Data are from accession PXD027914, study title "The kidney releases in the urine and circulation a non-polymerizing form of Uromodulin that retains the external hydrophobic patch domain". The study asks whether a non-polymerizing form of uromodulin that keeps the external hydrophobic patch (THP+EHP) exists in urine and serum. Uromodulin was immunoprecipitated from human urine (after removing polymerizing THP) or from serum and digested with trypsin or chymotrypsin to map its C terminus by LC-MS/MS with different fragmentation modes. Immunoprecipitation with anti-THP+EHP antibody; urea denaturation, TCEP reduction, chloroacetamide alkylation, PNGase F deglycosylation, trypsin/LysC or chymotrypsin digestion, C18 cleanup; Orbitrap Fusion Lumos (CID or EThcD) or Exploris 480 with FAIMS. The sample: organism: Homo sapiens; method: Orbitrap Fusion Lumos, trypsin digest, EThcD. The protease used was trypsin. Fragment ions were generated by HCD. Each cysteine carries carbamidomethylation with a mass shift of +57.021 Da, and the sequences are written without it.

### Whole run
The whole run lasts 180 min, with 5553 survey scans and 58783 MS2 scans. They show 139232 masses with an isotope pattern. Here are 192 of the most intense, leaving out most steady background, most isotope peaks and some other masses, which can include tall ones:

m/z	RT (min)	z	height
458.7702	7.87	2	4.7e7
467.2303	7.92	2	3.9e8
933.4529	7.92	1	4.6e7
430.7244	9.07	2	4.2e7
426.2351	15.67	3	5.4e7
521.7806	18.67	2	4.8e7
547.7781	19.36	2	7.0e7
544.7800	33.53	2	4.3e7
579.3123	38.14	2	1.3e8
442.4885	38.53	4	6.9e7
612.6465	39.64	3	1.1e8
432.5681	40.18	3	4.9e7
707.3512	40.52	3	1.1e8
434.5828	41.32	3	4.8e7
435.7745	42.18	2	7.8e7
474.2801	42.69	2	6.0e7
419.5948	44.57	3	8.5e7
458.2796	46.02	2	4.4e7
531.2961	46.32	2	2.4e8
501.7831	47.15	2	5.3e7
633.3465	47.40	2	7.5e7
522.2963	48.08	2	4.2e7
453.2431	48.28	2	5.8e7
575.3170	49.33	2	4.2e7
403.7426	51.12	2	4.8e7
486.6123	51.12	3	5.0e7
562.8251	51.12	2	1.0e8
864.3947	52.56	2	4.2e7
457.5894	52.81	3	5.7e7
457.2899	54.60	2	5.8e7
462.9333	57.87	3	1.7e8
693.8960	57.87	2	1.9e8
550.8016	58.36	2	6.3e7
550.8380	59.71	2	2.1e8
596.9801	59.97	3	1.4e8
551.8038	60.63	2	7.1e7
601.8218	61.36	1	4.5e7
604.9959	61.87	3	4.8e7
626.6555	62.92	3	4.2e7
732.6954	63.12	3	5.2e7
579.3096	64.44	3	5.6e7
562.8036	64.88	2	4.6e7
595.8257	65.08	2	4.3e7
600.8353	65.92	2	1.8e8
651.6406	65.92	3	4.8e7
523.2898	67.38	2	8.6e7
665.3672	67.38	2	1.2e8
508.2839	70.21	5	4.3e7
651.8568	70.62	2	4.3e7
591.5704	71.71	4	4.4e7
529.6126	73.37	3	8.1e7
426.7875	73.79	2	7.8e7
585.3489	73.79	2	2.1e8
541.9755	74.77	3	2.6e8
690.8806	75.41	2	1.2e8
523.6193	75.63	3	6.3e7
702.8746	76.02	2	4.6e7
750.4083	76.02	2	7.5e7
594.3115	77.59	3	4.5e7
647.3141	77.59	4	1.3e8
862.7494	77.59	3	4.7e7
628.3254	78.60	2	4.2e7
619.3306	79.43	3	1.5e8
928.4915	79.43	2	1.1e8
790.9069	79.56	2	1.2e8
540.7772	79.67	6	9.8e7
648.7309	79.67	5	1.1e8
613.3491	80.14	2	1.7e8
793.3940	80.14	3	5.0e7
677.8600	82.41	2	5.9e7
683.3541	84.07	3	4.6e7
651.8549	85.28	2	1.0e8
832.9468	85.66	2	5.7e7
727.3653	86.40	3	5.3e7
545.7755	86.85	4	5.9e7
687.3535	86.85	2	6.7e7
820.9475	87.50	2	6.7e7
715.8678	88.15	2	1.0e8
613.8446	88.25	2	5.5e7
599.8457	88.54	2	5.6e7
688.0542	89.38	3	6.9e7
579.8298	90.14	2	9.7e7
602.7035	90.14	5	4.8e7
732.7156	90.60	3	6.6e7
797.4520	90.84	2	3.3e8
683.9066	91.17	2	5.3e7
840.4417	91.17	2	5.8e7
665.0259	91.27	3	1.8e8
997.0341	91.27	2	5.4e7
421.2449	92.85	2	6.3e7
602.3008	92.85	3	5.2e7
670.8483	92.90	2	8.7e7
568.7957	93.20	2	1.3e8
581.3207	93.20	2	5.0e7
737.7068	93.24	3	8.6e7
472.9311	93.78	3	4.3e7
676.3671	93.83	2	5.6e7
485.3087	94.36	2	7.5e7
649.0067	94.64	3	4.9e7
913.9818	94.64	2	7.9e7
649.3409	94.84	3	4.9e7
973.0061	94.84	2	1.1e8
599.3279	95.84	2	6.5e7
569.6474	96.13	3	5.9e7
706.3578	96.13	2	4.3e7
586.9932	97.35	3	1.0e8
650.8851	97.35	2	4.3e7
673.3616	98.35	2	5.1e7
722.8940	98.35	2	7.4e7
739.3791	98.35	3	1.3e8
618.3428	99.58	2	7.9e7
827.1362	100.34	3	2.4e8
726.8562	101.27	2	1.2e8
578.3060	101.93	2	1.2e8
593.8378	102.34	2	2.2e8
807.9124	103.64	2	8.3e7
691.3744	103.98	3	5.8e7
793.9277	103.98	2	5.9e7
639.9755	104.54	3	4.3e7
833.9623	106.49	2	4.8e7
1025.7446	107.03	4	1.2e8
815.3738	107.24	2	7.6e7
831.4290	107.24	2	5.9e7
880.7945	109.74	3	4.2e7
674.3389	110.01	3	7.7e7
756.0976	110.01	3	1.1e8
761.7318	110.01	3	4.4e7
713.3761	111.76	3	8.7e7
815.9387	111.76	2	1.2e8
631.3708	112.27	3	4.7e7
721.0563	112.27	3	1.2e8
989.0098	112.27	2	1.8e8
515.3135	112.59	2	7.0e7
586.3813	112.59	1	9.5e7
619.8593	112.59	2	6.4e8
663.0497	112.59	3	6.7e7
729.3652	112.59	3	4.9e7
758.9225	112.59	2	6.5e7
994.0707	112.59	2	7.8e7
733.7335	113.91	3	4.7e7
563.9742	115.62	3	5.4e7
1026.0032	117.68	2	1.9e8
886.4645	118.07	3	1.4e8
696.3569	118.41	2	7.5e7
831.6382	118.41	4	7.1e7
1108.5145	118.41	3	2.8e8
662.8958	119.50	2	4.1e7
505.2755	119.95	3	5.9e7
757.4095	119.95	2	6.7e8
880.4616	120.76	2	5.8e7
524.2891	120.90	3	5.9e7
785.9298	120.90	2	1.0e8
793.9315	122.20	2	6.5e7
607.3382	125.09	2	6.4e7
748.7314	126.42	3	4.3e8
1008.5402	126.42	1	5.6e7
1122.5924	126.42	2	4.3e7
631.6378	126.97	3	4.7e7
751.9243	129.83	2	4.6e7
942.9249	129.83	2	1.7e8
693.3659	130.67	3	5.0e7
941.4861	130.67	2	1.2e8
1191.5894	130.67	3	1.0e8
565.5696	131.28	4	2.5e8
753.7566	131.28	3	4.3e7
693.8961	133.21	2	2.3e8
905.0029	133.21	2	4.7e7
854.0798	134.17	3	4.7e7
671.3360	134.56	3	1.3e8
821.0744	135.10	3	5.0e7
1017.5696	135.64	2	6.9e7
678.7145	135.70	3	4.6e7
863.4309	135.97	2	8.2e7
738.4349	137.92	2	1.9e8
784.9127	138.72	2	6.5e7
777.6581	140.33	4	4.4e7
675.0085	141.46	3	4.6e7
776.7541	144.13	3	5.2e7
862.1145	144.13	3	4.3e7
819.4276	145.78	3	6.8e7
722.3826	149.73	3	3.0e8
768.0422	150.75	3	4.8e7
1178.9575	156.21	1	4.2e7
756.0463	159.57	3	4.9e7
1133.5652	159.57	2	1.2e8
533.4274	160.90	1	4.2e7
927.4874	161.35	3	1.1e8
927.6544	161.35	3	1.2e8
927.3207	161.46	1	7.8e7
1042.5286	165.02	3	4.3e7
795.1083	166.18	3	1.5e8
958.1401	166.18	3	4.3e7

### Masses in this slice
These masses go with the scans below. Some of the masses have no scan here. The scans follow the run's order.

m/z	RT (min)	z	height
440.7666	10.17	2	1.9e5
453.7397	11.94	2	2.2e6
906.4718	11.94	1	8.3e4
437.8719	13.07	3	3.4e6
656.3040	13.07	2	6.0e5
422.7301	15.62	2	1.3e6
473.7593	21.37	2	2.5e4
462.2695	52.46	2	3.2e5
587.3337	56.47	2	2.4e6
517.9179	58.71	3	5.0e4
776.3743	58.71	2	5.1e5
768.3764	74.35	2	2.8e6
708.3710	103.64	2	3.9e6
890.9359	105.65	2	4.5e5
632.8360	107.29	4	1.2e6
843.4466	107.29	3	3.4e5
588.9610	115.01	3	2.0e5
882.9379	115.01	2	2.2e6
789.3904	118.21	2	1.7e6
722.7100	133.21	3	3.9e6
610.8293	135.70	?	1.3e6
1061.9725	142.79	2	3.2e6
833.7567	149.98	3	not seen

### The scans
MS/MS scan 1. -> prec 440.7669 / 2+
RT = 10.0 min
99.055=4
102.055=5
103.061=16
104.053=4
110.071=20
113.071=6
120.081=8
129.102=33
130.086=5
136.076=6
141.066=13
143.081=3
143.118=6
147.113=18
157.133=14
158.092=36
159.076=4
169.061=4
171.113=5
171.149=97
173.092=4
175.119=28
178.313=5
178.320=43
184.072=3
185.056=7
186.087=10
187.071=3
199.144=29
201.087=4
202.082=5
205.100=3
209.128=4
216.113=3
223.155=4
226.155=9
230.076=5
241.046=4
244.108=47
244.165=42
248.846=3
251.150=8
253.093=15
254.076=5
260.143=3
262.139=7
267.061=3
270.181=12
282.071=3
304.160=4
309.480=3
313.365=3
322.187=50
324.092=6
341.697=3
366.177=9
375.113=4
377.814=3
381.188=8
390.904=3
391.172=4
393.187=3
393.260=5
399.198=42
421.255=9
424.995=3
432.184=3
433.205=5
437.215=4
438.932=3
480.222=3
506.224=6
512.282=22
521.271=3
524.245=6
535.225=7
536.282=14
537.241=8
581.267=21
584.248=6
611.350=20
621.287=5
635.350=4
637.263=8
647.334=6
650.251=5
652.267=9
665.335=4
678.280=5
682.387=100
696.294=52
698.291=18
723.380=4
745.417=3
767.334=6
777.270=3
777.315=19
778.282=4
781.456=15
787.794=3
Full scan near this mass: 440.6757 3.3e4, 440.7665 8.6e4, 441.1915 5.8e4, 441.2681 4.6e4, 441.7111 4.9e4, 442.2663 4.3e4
Annotation: 147.113 y1+; 262.139 y2+; 399.198 y3+; 512.282 y4+; 611.350 y5+; 682.387 y6+; 341.697 y6++; 781.456 y7+; 199.144 b2+; 270.181 b3+; 129.102 y1-H2O+; 130.086 y1-NH3+; 381.188 y3-H2O+; 171.149 a2+; 366.177 int. LHD; 421.255 int. AVLH; 110.071 Imm-H
Suggested sequence: VVAVLHDK
Chance of being right: 50%
Also possible: VVAVIHDK (prob. 50%)
The sequence fits with Ile and with Leu.

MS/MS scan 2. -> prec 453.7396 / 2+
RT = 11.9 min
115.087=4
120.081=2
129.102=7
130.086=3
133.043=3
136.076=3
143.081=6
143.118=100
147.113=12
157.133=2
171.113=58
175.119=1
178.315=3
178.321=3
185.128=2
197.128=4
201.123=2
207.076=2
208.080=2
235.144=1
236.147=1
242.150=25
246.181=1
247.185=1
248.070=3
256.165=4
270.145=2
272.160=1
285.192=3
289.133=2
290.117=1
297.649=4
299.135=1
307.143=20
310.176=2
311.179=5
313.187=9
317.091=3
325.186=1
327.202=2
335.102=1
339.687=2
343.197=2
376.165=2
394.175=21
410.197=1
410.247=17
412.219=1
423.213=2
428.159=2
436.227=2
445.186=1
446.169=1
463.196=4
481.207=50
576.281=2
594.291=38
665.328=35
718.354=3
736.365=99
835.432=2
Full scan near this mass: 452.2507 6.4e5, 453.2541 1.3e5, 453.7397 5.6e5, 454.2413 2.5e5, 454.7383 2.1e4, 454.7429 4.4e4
Annotation: 147.113 y1+; 307.143 y2+; 394.175 y3+; 481.207 y4+; 594.291 y5+; 297.649 y5++; 665.328 y6+; 736.365 y7+; 835.432 y8+; 171.113 b2+; 242.150 b3+; 313.187 b4+; 129.102 y1-H2O+; 130.086 y1-NH3+; 290.117 y2-NH3+; 376.165 y3-H2O+; 463.196 y4-H2O+; 576.281 y5-H2O+; 289.133 y5-NH3++; 718.354 y7-H2O+; 143.118 a2+; 285.192 a4+; 115.087 int. AA-CO; 143.081 int. AA; 157.133 int. AI-CO; 185.128 int. AI; 201.123 int. IS; 248.070 int. SC; 256.165 int. AAI; 272.160 int. AIS; 317.091 int. SSC-H2O; 335.102 int. SSC; 343.197 int. AAIS; 133.043 Imm-C(cam)
Suggested sequence: AVAAISSCK
Chance of being right: 99%

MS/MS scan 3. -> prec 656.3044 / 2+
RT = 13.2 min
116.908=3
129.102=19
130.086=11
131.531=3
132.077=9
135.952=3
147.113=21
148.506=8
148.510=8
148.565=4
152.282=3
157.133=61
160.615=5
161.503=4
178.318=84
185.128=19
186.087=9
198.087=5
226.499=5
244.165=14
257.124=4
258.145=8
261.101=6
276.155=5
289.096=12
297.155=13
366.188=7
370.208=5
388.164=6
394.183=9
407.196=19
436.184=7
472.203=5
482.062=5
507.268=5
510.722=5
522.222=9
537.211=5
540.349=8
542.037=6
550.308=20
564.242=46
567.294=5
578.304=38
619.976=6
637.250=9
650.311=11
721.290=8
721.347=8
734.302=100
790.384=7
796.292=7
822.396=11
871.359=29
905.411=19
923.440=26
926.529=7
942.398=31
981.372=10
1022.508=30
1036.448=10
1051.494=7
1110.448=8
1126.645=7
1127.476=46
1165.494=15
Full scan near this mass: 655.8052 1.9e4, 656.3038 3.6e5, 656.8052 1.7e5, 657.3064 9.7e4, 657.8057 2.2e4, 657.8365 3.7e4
Annotation: 147.113 y1+; 276.155 y2+; 407.196 y3+; 522.222 y4+; 637.250 y5+; 734.302 y6+; 871.359 y7+; 436.184 y7++; 942.398 y8+; 1127.476 y10+; 564.242 y10++; 185.128 b2+; 370.208 b4+; 578.304 b6+; 790.384 b8+; 905.411 b9+; 1036.448 b10+; 1165.494 b11+; 129.102 y1-H2O+; 130.086 y1-NH3+; 258.145 y2-H2O+; 1110.448 y10-NH3+; 157.133 a2+; 550.308 a6+; 186.087 int. GQ; 257.124 int. GQA; 394.183 int. GQAH
Suggested sequence: AIGQAHPDDMEK
Chance of being right: 99%

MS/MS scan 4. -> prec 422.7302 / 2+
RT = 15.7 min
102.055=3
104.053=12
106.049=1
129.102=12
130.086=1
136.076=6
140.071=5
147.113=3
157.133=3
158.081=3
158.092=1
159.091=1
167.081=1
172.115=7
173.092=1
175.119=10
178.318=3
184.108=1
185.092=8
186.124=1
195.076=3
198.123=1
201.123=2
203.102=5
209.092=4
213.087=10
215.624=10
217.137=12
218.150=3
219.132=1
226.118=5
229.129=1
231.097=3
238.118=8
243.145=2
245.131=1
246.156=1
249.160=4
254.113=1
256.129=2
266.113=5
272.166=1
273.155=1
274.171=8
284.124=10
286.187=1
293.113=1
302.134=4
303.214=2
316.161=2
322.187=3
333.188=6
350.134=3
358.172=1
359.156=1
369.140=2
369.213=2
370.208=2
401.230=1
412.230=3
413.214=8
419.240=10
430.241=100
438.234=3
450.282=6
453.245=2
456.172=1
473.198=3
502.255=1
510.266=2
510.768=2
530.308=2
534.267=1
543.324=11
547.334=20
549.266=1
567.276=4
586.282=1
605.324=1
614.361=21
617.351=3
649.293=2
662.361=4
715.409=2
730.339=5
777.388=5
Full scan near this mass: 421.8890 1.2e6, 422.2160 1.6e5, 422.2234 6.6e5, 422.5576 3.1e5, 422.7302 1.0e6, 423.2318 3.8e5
Annotation: 175.119 y1+; 246.156 y2+; 333.188 y3+; 430.241 y4+; 215.624 y4++; 543.324 y5+; 272.166 y5++; 614.361 y6+; 715.409 y7+; 231.097 b2+; 302.134 b3+; 158.092 y1-NH3+; 229.129 y2-NH3+; 316.161 y3-NH3+; 412.230 y4-H2O+; 413.214 y4-NH3+; 213.087 b2-H2O+; 284.124 b3-H2O+; 102.055 a1+; 203.102 a2+; 167.081 int. PS-H2O; 173.092 int. TA; 185.092 int. PS; 238.118 int. PSA-H2O; 256.129 int. PSA; 369.213 int. ALPS
Suggested sequence: ETALPSAR
Chance of being right: 95%
Further peaks fit a co-eluting peptide: MINKDDPFRK (3+, m/z 421.89): 147.113 y1+; 245.131 b2+; 303.214 y2+; 450.282 y3+; 547.334 y4+; 662.361 y5+; 777.388 y6+

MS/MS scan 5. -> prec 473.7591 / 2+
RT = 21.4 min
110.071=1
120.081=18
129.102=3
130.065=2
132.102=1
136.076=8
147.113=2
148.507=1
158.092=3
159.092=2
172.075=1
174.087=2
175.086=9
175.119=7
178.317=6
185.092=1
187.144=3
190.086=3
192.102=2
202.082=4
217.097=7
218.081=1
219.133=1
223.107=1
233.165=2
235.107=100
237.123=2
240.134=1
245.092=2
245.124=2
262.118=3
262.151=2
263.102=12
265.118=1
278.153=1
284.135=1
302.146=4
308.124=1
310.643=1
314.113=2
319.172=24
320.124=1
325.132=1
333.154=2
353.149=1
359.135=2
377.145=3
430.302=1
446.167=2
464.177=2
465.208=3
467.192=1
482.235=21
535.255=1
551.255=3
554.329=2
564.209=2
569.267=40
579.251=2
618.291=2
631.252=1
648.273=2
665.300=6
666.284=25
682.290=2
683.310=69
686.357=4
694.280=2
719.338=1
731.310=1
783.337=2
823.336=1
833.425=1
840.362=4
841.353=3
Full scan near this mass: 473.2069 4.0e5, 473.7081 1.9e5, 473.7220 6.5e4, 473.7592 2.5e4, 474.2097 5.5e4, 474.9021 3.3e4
Annotation: 175.119 y1+; 686.357 y6+; 833.425 y7+; 158.092 y1-NH3+; 233.165 a2+; 120.081 Imm-F
Suggested sequence: LFSQAPQR
Chance of being right: 35%
Also possible: LLREDGSR at M+1 (prob. 15%)
The fragments do not clearly separate these candidates.
Further peaks fit a co-eluting peptide: DFNSYGSR (2+, m/z 473.21): 262.151 y2+; 263.102 b2+; 319.172 y3+; 377.145 b3+; 464.177 b4+; 482.235 y4+; 569.267 y5+; 683.310 y6+

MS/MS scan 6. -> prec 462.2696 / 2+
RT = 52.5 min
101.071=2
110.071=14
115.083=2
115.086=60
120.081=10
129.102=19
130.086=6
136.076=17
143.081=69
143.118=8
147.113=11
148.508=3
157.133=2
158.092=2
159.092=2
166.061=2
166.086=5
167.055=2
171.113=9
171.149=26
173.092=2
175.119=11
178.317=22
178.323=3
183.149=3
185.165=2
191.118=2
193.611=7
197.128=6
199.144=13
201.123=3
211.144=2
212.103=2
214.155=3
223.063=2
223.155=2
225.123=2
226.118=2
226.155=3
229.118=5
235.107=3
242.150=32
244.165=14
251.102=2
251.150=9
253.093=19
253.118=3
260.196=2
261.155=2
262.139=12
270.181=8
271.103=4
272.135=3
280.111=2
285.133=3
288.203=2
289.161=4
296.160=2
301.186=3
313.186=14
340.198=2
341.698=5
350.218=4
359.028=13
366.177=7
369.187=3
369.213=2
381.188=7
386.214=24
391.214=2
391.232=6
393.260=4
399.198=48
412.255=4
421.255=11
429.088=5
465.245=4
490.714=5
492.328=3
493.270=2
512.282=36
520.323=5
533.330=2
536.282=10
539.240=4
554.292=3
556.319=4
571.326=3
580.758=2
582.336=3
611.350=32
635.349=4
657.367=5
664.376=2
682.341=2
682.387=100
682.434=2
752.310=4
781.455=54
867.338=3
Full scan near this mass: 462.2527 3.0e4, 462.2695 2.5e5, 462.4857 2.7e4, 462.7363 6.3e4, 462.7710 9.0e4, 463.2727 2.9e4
Annotation: 147.113 y1+; 262.139 y2+; 399.198 y3+; 512.282 y4+; 611.350 y5+; 682.387 y6+; 341.698 y6++; 781.455 y7+; 391.232 y7++; 143.081 b1+; 242.150 b2+; 313.186 b3+; 412.255 b4+; 129.102 y1-H2O+; 130.086 y1-NH3+; 381.188 y3-H2O+; 664.376 y6-H2O+; 115.086 a1+; 214.155 a2+; 143.118 int. VA-CO; 171.113 int. VA; 223.155 int. LH-CO; 251.150 int. LH; 253.093 int. HD; 270.181 int. VAV; 350.218 int. VLH; 366.177 int. LHD; 421.255 int. AVLH; 465.245 int. VLHD; 110.071 Imm-H
Suggested sequence: (carb)-VVAVLHDK
Chance of being right: 65%
Also possible: (carb)-VVAVIHDK (prob. 20%)
The sequence fits with Ile and with Leu.

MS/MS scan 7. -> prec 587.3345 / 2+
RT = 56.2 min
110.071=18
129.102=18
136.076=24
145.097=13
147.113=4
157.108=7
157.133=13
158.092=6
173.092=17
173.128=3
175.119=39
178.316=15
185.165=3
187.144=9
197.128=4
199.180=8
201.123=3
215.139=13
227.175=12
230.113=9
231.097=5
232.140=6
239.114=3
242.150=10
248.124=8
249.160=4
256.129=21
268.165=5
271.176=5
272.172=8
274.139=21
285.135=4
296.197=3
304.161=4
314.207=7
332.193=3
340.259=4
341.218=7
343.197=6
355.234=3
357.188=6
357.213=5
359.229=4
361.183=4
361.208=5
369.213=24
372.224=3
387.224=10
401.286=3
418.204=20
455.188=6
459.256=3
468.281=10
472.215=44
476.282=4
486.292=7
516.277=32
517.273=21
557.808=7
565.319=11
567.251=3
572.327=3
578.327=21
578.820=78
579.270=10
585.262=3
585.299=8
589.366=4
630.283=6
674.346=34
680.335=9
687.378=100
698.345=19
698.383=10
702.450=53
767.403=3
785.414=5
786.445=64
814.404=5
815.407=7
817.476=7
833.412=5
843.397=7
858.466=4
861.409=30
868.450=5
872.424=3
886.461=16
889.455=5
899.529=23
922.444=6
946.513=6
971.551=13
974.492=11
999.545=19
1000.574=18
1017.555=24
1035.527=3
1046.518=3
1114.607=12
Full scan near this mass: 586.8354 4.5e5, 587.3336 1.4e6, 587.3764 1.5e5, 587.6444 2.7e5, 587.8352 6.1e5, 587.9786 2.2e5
Annotation: 175.119 y1+; 476.282 y4+; 589.366 y5+; 702.450 y6+; 817.476 y7+; 946.513 y8+; 1017.555 y9+; 357.188 b3+; 472.215 b4+; 585.299 b5+; 698.383 b6+; 785.414 b7+; 886.461 b8+; 999.545 b9+; 157.108 y1-H2O+; 158.092 y1-NH3+; 271.176 y2-NH3+; 372.224 y3-NH3+; 459.256 y4-NH3+; 455.188 b4-NH3+; 767.403 b7-H2O+; 868.450 b8-H2O+; 858.466 a8+; 971.551 a9+; 578.327 parent-H2O++; 578.820 parent-NH3++; 296.197 int. LLS-H2O; 314.207 int. LLS
Suggested sequence: RAEDLLSTLR
Chance of being right: 99%

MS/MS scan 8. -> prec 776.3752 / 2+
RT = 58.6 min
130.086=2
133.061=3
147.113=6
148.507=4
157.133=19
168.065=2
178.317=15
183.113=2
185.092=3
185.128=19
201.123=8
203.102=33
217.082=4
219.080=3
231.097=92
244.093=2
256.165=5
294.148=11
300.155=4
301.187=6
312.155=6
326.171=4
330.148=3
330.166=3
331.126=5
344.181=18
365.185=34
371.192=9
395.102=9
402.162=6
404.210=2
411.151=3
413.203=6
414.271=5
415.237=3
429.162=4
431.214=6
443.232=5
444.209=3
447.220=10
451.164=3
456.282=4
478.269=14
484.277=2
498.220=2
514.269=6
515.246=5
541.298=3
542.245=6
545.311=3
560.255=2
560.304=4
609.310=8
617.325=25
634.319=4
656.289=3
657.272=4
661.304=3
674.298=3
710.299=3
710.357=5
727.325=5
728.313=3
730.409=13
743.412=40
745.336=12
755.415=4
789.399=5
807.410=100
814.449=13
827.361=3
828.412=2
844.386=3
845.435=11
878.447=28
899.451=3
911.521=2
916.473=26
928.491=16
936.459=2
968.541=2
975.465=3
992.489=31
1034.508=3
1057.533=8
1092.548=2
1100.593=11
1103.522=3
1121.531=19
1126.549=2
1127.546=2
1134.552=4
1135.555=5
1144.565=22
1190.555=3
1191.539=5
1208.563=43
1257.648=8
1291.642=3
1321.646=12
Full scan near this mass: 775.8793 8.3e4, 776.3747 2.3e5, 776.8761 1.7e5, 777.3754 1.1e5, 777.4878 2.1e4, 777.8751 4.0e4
Annotation: 147.113 y1+; 294.148 y2+; 365.185 y3+; 478.269 y4+; 609.310 y5+; 710.357 y6+; 807.410 y7+; 404.210 y7++; 878.447 y8+; 992.489 y9+; 1121.531 y10+; 1208.563 y11+; 1321.646 y12+; 231.097 b2+; 344.181 b3+; 431.214 b4+; 560.255 b5+; 674.298 b6+; 745.336 b7+; 130.086 y1-NH3+; 301.187 y3-CH4SO+; 414.271 y4-CH4SO+; 545.311 y5-CH4SO+; 743.412 y7-CH4SO+; 789.399 y7-H2O+; 814.449 y8-CH4SO+; 928.491 y9-CH4SO+; 975.465 y9-NH3+; 1057.533 y10-CH4SO+; 1103.522 y10-H2O+; 1144.565 y11-CH4SO+; 1190.555 y11-H2O+; 1191.539 y11-NH3+; 1257.648 y12-CH4SO+; 326.171 b3-H2O+; 413.203 b4-H2O+; 542.245 b5-H2O+; 656.289 b6-H2O+; 657.272 b6-NH3+; 727.325 b7-H2O+; 728.313 b7-NH3+; 203.102 a2+; 157.133 int. IA-CO; 183.113 int. LS-H2O; 185.128 int. IA; 201.123 int. LS; 217.082 int. SE; 219.080 int. AM(ox); 244.093 int. EN; 312.155 int. ELS-H2O; 330.148 int. PTM; 330.166 int. ELS; 331.126 int. SEN; 402.162 int. SENA; 443.232 int. PTMI; 444.209 int. LSEN; 514.269 int. PTMIA; 661.304 int. PTMIAM(ox)
Suggested sequence: TELSENAPTMIAM(ox)K
Chance of being right: 99%

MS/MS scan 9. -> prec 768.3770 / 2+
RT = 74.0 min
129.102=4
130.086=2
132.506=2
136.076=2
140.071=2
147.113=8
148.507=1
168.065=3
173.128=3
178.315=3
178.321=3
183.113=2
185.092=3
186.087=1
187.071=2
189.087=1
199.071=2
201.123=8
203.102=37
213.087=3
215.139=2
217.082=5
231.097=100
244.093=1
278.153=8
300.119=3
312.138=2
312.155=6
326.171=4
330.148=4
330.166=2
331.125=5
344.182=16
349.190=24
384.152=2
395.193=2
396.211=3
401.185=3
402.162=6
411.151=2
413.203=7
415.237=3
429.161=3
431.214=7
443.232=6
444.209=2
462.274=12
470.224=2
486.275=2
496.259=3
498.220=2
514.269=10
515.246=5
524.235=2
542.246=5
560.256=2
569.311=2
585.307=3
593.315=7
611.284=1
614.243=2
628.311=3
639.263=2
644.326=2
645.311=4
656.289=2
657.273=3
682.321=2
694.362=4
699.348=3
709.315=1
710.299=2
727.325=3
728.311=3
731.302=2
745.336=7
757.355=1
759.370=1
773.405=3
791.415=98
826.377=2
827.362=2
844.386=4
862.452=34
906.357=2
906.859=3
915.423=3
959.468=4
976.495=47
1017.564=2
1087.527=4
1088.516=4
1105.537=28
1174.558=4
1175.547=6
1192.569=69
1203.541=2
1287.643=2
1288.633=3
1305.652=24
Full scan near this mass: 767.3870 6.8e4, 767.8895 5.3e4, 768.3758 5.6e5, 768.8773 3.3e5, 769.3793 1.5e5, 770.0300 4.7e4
Compared with scan 8, this peptide measures about 16.00 Da lighter. Shared peaks include that scan's b2+, b3+, b4+, b5+, b7+ and y1+. Moved by the same mass: that scan's y2+ to 278.153, y3+ to 349.190, y4+ to 462.274, y5+ to 593.315, y6+ to 694.362.
Annotation: 147.113 y1+; 278.153 y2+; 349.190 y3+; 462.274 y4+; 593.315 y5+; 694.362 y6+; 791.415 y7+; 396.211 y7++; 862.452 y8+; 976.495 y9+; 1105.537 y10+; 1192.569 y11+; 1305.652 y12+; 231.097 b2+; 344.182 b3+; 431.214 b4+; 560.256 b5+; 745.336 b7+; 129.102 y1-H2O+; 130.086 y1-NH3+; 773.405 y7-H2O+; 959.468 y9-NH3+; 1087.527 y10-H2O+; 1088.516 y10-NH3+; 1174.558 y11-H2O+; 1175.547 y11-NH3+; 1287.643 y12-H2O+; 1288.633 y12-NH3+; 644.326 y12-H2O++; 213.087 b2-H2O+; 326.171 b3-H2O+; 413.203 b4-H2O+; 542.246 b5-H2O+; 656.289 b6-H2O+; 657.273 b6-NH3+; 727.325 b7-H2O+; 728.311 b7-NH3+; 203.102 a2+; 759.370 parent-H2O++; 173.128 int. LS-CO; 183.113 int. LS-H2O; 186.087 int. NA; 189.087 int. SE-CO; 199.071 int. SE-H2O; 201.123 int. LS; 217.082 int. SE; 244.093 int. EN; 312.138 int. PTM-H2O; 312.155 int. ELS-H2O; 330.148 int. PTM; 330.166 int. ELS; 331.125 int. SEN; 401.185 int. APTM; 402.162 int. SENA; 443.232 int. PTMI; 444.209 int. LSEN; 514.269 int. PTMIA; 645.311 int. PTMIAM
Suggested sequence: TELSENAPTMIAMK
Chance of being right: 99%

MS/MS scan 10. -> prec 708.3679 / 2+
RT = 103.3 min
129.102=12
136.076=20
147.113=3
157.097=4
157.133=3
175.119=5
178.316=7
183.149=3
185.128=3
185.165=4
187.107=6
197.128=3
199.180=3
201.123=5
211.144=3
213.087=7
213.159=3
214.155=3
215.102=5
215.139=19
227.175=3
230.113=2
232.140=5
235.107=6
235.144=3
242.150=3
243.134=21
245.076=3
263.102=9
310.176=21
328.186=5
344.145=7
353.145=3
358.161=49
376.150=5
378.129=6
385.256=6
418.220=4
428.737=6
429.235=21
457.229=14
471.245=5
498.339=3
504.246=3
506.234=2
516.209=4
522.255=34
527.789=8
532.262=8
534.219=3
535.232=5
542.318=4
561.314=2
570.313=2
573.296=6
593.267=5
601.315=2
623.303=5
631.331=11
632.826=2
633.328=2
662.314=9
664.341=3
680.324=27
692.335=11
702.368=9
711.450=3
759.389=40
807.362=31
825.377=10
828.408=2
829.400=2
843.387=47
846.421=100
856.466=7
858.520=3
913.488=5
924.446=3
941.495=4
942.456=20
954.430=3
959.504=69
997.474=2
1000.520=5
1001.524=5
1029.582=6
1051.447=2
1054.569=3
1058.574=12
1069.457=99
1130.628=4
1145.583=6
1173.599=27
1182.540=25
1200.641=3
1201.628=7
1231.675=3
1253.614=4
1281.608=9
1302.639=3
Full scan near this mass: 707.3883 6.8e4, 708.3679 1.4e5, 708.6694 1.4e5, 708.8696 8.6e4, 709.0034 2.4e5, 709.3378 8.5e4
Annotation: 175.119 y1+; 232.140 y2+; 418.220 y3+; 532.262 y4+; 631.331 y5+; 702.368 y6+; 759.389 y7+; 846.421 y8+; 959.504 y9+; 1058.574 y10+; 1173.599 y11+; 1302.639 y12+; 243.134 b2+; 358.161 b3+; 457.229 b4+; 570.313 b5+; 828.408 y8-H2O+; 829.400 y8-NH3+; 941.495 y9-H2O+; 215.139 a2+; 429.235 a4+; 542.318 a5+; 328.186 int. DVL; 344.145 int. EDV
Suggested sequence: LEDVLSGAVNWGR
Chance of being right: 99%

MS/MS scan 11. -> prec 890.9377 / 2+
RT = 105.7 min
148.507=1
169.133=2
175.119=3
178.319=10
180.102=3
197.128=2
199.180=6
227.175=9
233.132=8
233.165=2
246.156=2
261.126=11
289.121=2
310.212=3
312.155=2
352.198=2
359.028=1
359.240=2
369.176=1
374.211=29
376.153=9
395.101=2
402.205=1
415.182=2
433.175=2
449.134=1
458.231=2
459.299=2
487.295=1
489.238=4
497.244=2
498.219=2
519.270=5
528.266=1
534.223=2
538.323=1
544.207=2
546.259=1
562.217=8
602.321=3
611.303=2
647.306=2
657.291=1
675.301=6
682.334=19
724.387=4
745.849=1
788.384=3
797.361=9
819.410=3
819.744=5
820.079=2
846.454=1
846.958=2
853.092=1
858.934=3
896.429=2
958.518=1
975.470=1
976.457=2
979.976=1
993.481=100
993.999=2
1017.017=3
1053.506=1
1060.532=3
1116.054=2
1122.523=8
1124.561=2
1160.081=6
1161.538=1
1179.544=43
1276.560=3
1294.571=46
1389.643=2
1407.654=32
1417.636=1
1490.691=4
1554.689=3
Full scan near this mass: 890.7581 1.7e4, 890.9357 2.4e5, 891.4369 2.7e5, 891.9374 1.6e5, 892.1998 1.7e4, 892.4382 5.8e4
Annotation: 175.119 y1+; 246.156 y2+; 359.240 y3+; 519.270 y4+; 682.334 y5+; 797.361 y6+; 896.429 y7+; 993.481 y8+; 497.244 y8++; 1122.523 y9+; 1179.544 y10+; 1294.571 y11+; 1407.654 y12+; 1554.689 y13+; 227.175 b2+; 374.211 b3+; 487.295 b4+; 602.321 b5+; 788.384 b7+; 975.470 y8-H2O+; 976.457 y8-NH3+; 1161.538 y10-H2O+; 1276.560 y11-H2O+; 1389.643 y12-H2O+; 1490.691 y13-CH4SO+; 310.212 b3-CH4SO+; 538.323 b5-CH4SO+; 724.387 b7-CH4SO+; 199.180 a2+; 459.299 a4+; 858.934 parent-CH4SO++; 169.133 int. PV-CO; 197.128 int. PV; 233.132 int. LM(ox)-CO; 261.126 int. LM(ox); 312.155 int. PVD; 376.153 int. M(ox)ID; 415.182 int. IDGE; 433.175 int. M(ox)IDG; 489.238 int. LM(ox)ID
Suggested sequence: ILM(ox)IDGEPVDYCLAR
Chance of being right: 99%

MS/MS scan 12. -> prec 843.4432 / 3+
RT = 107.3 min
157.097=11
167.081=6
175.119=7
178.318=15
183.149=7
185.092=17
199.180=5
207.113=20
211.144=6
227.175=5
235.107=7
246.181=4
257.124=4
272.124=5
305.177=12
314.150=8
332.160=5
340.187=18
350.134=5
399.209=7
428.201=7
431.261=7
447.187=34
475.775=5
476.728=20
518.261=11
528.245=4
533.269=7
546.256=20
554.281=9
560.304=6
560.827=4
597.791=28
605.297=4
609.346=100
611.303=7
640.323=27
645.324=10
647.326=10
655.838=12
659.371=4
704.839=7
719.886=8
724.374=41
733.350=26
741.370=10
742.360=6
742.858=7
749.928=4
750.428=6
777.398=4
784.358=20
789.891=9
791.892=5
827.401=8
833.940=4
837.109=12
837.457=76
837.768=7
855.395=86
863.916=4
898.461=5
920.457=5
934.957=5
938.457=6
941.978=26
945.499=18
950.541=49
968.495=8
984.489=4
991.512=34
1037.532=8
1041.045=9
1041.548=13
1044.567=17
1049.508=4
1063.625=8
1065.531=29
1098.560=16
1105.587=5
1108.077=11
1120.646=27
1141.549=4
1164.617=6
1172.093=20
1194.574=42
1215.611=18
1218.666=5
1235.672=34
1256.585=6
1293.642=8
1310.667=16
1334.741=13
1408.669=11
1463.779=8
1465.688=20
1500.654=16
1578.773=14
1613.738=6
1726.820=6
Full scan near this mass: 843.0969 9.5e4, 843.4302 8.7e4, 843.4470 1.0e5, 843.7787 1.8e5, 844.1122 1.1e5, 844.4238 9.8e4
Annotation: 175.119 y1+; 399.209 y3+; 609.346 y5+; 305.177 y5++; 724.374 y6+; 837.457 y7+; 950.541 y8+; 475.775 y8++; 1063.625 y9+; 1120.646 y10+; 560.827 y10++; 1235.672 y11+; 1334.741 y12+; 1463.779 y13+; 784.358 b8+; 855.395 b9+; 428.201 b9++; 476.728 b10++; 1065.531 b11+; 533.269 b11++; 1194.574 b12+; 597.791 b12++; 1293.642 b13+; 647.326 b13++; 1408.669 b14+; 704.839 b14++; 1465.688 b15+; 733.350 b15++; 1578.773 b16+; 789.891 b16++; 827.401 a9+; 1037.532 a11+; 837.768 parent-NH3+++; 183.149 int. PI-CO; 199.180 int. LI-CO; 211.144 int. PI; 227.175 int. LI; 272.124 int. VDG; 340.187 int. PIE; 554.281 int. PIEVD; 611.303 int. PIEVDG
Suggested sequence: RAGPTDGEAPIEVDGLILDPISHR
Chance of being right: 99%
Further peaks fit a co-eluting peptide: PSFDVVSELDKHEVTNAVENAVK (3+, m/z 843.09): 185.092 b2+; 246.181 y2+; 332.160 b3+; 431.261 y4+; 447.187 b4+; 546.256 b5+; 560.304 y5+; 645.324 b6+; 659.371 y6+; 945.499 y9+; 1044.567 y10+; 1310.667 y12+

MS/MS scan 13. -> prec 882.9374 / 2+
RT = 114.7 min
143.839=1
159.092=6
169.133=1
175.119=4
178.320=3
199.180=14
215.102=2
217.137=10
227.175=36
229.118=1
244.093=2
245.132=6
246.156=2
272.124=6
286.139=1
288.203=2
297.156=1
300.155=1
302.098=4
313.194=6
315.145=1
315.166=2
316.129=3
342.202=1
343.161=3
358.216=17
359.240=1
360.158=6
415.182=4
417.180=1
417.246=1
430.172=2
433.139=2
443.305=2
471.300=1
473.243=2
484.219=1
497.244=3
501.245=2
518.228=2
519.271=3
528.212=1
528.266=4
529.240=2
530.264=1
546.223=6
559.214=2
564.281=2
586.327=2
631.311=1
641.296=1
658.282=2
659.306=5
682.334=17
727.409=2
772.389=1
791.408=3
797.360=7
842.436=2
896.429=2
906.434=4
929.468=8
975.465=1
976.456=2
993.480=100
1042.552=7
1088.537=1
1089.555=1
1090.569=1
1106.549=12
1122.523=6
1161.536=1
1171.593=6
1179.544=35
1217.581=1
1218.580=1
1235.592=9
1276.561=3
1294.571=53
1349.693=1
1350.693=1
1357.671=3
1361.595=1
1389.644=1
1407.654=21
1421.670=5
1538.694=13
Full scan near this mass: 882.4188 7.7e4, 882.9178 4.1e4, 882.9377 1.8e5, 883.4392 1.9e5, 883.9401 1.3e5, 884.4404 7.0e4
Compared with scan 11, this peptide measures about 16.00 Da lighter. Recurring here: that scan's y6+, y7+, y8+, y8++, y9+, y10+, y11+ and y12+. Moved by the same mass: scan 11's b3+ to 358.216, b4+ to 471.300, b5+ to 586.327, b7+ to 772.389, y13+ to 1538.694.
Annotation: 175.119 y1+; 246.156 y2+; 359.240 y3+; 519.271 y4+; 682.334 y5+; 797.360 y6+; 896.429 y7+; 993.480 y8+; 497.244 y8++; 1122.523 y9+; 1179.544 y10+; 1294.571 y11+; 1407.654 y12+; 1538.694 y13+; 227.175 b2+; 358.216 b3+; 471.300 b4+; 586.327 b5+; 772.389 b7+; 975.465 y8-H2O+; 976.456 y8-NH3+; 1161.536 y10-H2O+; 1276.561 y11-H2O+; 1389.644 y12-H2O+; 199.180 a2+; 443.305 a4+; 215.102 int. VD; 217.137 int. LM-CO; 229.118 int. ID; 245.132 int. LM; 286.139 int. IDG; 302.098 int. DGE; 360.158 int. MID; 415.182 int. IDGE; 417.180 int. MIDG; 473.243 int. LMID
Suggested sequence: ILMIDGEPVDYCLAR
Chance of being right: 99%

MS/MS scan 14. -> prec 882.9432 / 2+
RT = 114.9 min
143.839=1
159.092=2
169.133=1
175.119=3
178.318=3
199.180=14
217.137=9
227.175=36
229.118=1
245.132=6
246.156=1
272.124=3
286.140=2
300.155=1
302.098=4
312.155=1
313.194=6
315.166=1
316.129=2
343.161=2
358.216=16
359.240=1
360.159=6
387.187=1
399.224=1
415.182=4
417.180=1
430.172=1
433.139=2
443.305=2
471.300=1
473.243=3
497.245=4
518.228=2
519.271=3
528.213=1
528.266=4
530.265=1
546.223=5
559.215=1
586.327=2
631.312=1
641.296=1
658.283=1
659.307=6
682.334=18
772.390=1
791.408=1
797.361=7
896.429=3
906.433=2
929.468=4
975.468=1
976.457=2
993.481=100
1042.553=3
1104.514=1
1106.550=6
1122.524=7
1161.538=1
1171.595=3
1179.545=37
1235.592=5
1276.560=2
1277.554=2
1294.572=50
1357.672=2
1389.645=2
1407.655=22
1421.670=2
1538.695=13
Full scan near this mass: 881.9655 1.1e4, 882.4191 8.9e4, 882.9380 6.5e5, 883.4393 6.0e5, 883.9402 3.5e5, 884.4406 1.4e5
The same precursor as scan 13 and at about the same time. The peaks in common include scan 13's y7+, y8+, y8++, y9+, y10+, y11+, y12+ and y13+.
Annotation: 175.119 y1+; 246.156 y2+; 359.240 y3+; 519.271 y4+; 682.334 y5+; 797.361 y6+; 896.429 y7+; 993.481 y8+; 497.245 y8++; 1122.524 y9+; 1179.545 y10+; 1294.572 y11+; 1407.655 y12+; 1538.695 y13+; 227.175 b2+; 358.216 b3+; 471.300 b4+; 586.327 b5+; 772.390 b7+; 975.468 y8-H2O+; 976.457 y8-NH3+; 1104.514 y9-H2O+; 1161.538 y10-H2O+; 1276.560 y11-H2O+; 1277.554 y11-NH3+; 1389.645 y12-H2O+; 199.180 a2+; 443.305 a4+; 217.137 int. LM-CO; 229.118 int. ID; 245.132 int. LM; 286.140 int. IDG; 302.098 int. DGE; 312.155 int. PVD; 360.159 int. MID; 415.182 int. IDGE; 417.180 int. MIDG; 473.243 int. LMID
Suggested sequence: ILMIDGEPVDYCLAR
Chance of being right: 90%

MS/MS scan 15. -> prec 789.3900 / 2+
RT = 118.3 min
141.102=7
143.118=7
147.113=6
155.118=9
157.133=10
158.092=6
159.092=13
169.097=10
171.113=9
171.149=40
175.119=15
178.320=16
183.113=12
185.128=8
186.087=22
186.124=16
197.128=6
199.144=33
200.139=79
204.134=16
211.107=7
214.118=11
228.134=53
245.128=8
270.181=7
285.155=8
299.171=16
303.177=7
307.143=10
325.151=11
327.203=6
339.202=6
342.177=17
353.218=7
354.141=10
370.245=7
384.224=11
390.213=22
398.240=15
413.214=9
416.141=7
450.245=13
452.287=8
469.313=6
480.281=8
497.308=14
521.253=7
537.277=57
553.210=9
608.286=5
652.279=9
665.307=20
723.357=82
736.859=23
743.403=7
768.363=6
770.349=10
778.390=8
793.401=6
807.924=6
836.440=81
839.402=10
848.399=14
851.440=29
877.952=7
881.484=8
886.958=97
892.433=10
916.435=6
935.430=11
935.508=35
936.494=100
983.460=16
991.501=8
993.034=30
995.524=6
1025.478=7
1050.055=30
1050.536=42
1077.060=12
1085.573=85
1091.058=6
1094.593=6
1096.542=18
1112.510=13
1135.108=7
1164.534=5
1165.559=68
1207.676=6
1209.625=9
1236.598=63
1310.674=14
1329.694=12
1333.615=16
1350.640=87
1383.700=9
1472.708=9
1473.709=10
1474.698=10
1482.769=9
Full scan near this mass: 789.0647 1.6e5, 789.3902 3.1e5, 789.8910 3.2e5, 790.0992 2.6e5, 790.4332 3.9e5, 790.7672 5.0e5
Annotation: 175.119 y1+; 303.177 y2+; 450.245 y3+; 537.277 y4+; 723.357 y5+; 836.440 y6+; 935.508 y7+; 1050.536 y8+; 1165.559 y9+; 1236.598 y10+; 1350.640 y11+; 228.134 b2+; 342.177 b3+; 413.214 b4+; 158.092 y1-NH3+; 1333.615 y11-NH3+; 211.107 b2-NH3+; 325.151 b3-NH3+; 200.139 a2+; 299.171 int. LNA; 416.141 int. NADD; 159.092 Imm-W
Suggested sequence: NLNADDVLWSFQR
Chance of being right: 99%
Further peaks fit a co-eluting peptide: VVANLVASERPGAIVNIGSMWGK (3+, m/z 790.10): 147.113 y1+; 199.144 b2+; 204.134 y2+; 270.181 b3+; 384.224 b4+; 390.213 y3+; 497.308 b5+; 521.253 y4+; 608.286 y5+; 665.307 y6+; 778.390 y7+; 892.433 y8+; 991.501 y9+; 1329.694 y13+

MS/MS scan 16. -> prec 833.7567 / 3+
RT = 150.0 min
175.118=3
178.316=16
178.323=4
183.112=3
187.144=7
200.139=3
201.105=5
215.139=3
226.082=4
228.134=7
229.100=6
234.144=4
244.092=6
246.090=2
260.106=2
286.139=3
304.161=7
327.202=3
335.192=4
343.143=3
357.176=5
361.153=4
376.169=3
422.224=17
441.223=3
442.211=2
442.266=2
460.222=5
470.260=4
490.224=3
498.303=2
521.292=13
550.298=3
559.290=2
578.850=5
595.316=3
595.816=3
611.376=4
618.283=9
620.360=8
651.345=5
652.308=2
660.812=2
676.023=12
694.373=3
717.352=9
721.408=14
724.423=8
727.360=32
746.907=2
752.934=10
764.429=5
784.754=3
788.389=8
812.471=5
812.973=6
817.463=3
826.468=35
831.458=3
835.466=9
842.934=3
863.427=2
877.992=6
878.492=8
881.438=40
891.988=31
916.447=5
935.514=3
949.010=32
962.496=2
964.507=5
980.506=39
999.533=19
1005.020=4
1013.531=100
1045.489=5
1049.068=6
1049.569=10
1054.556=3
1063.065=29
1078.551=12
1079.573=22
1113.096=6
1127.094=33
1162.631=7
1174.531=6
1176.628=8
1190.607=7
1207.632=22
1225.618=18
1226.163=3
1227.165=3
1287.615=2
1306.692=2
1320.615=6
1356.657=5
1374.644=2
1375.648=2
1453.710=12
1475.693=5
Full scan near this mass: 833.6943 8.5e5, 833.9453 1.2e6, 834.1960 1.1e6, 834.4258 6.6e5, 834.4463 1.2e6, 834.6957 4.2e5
Annotation: 175.118 y1+; 304.161 y2+; 490.224 y4+; 618.283 y5+; 717.352 y6+; 788.389 y7+; 916.447 y8+; 1045.489 y9+; 1174.531 y10+; 1287.615 y11+; 1374.644 y12+; 1475.693 y13+; 286.139 b3+; 357.176 b4+; 470.260 b5+; 442.266 a5+; 1375.648 y12+ isotope
Suggested sequence: GLDALLSGPTVTSLEEQAVQADER
Chance of being right: 90%
Further peaks fit a co-eluting peptide: LIDRPIRPLFPEGFMNEVQVVCTVVSTSK (4+, m/z 833.70): 234.144 y2+; 335.192 y3+; 422.224 y4+; 498.303 b4+; 521.292 y5+; 620.360 y6+; 721.408 y7+; 881.438 y8+; 980.506 y9+; 1079.573 y10+; 1207.632 y11+; 1306.692 y12+

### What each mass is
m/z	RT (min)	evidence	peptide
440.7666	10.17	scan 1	VVAVLHDK (I or L uncertain)
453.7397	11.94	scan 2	AVAAISSCK
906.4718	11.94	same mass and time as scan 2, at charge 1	AVAAISSCK
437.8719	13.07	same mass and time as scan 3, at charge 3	AIGQAHPDDMEK
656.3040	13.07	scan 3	AIGQAHPDDMEK
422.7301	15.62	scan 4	ETALPSAR
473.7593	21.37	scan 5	LFSQAPQR (only a guess)
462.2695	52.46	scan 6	(carb)-VVAVLHDK (I or L uncertain)
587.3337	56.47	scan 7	RAEDLLSTLR
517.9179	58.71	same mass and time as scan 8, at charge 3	TELSENAPTMIAM(ox)K
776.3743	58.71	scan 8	TELSENAPTMIAM(ox)K
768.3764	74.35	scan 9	TELSENAPTMIAMK
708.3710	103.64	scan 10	LEDVLSGAVNWGR
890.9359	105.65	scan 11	ILM(ox)IDGEPVDYCLAR
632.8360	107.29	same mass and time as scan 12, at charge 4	RAGPTDGEAPIEVDGLILDPISHR
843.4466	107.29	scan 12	RAGPTDGEAPIEVDGLILDPISHR
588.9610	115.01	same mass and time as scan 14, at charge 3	ILMIDGEPVDYCLAR
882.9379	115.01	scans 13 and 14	ILMIDGEPVDYCLAR
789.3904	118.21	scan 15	NLNADDVLWSFQR
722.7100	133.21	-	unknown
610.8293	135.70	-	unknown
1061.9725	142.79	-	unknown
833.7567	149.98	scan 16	GLDALLSGPTVTSLEEQAVQADER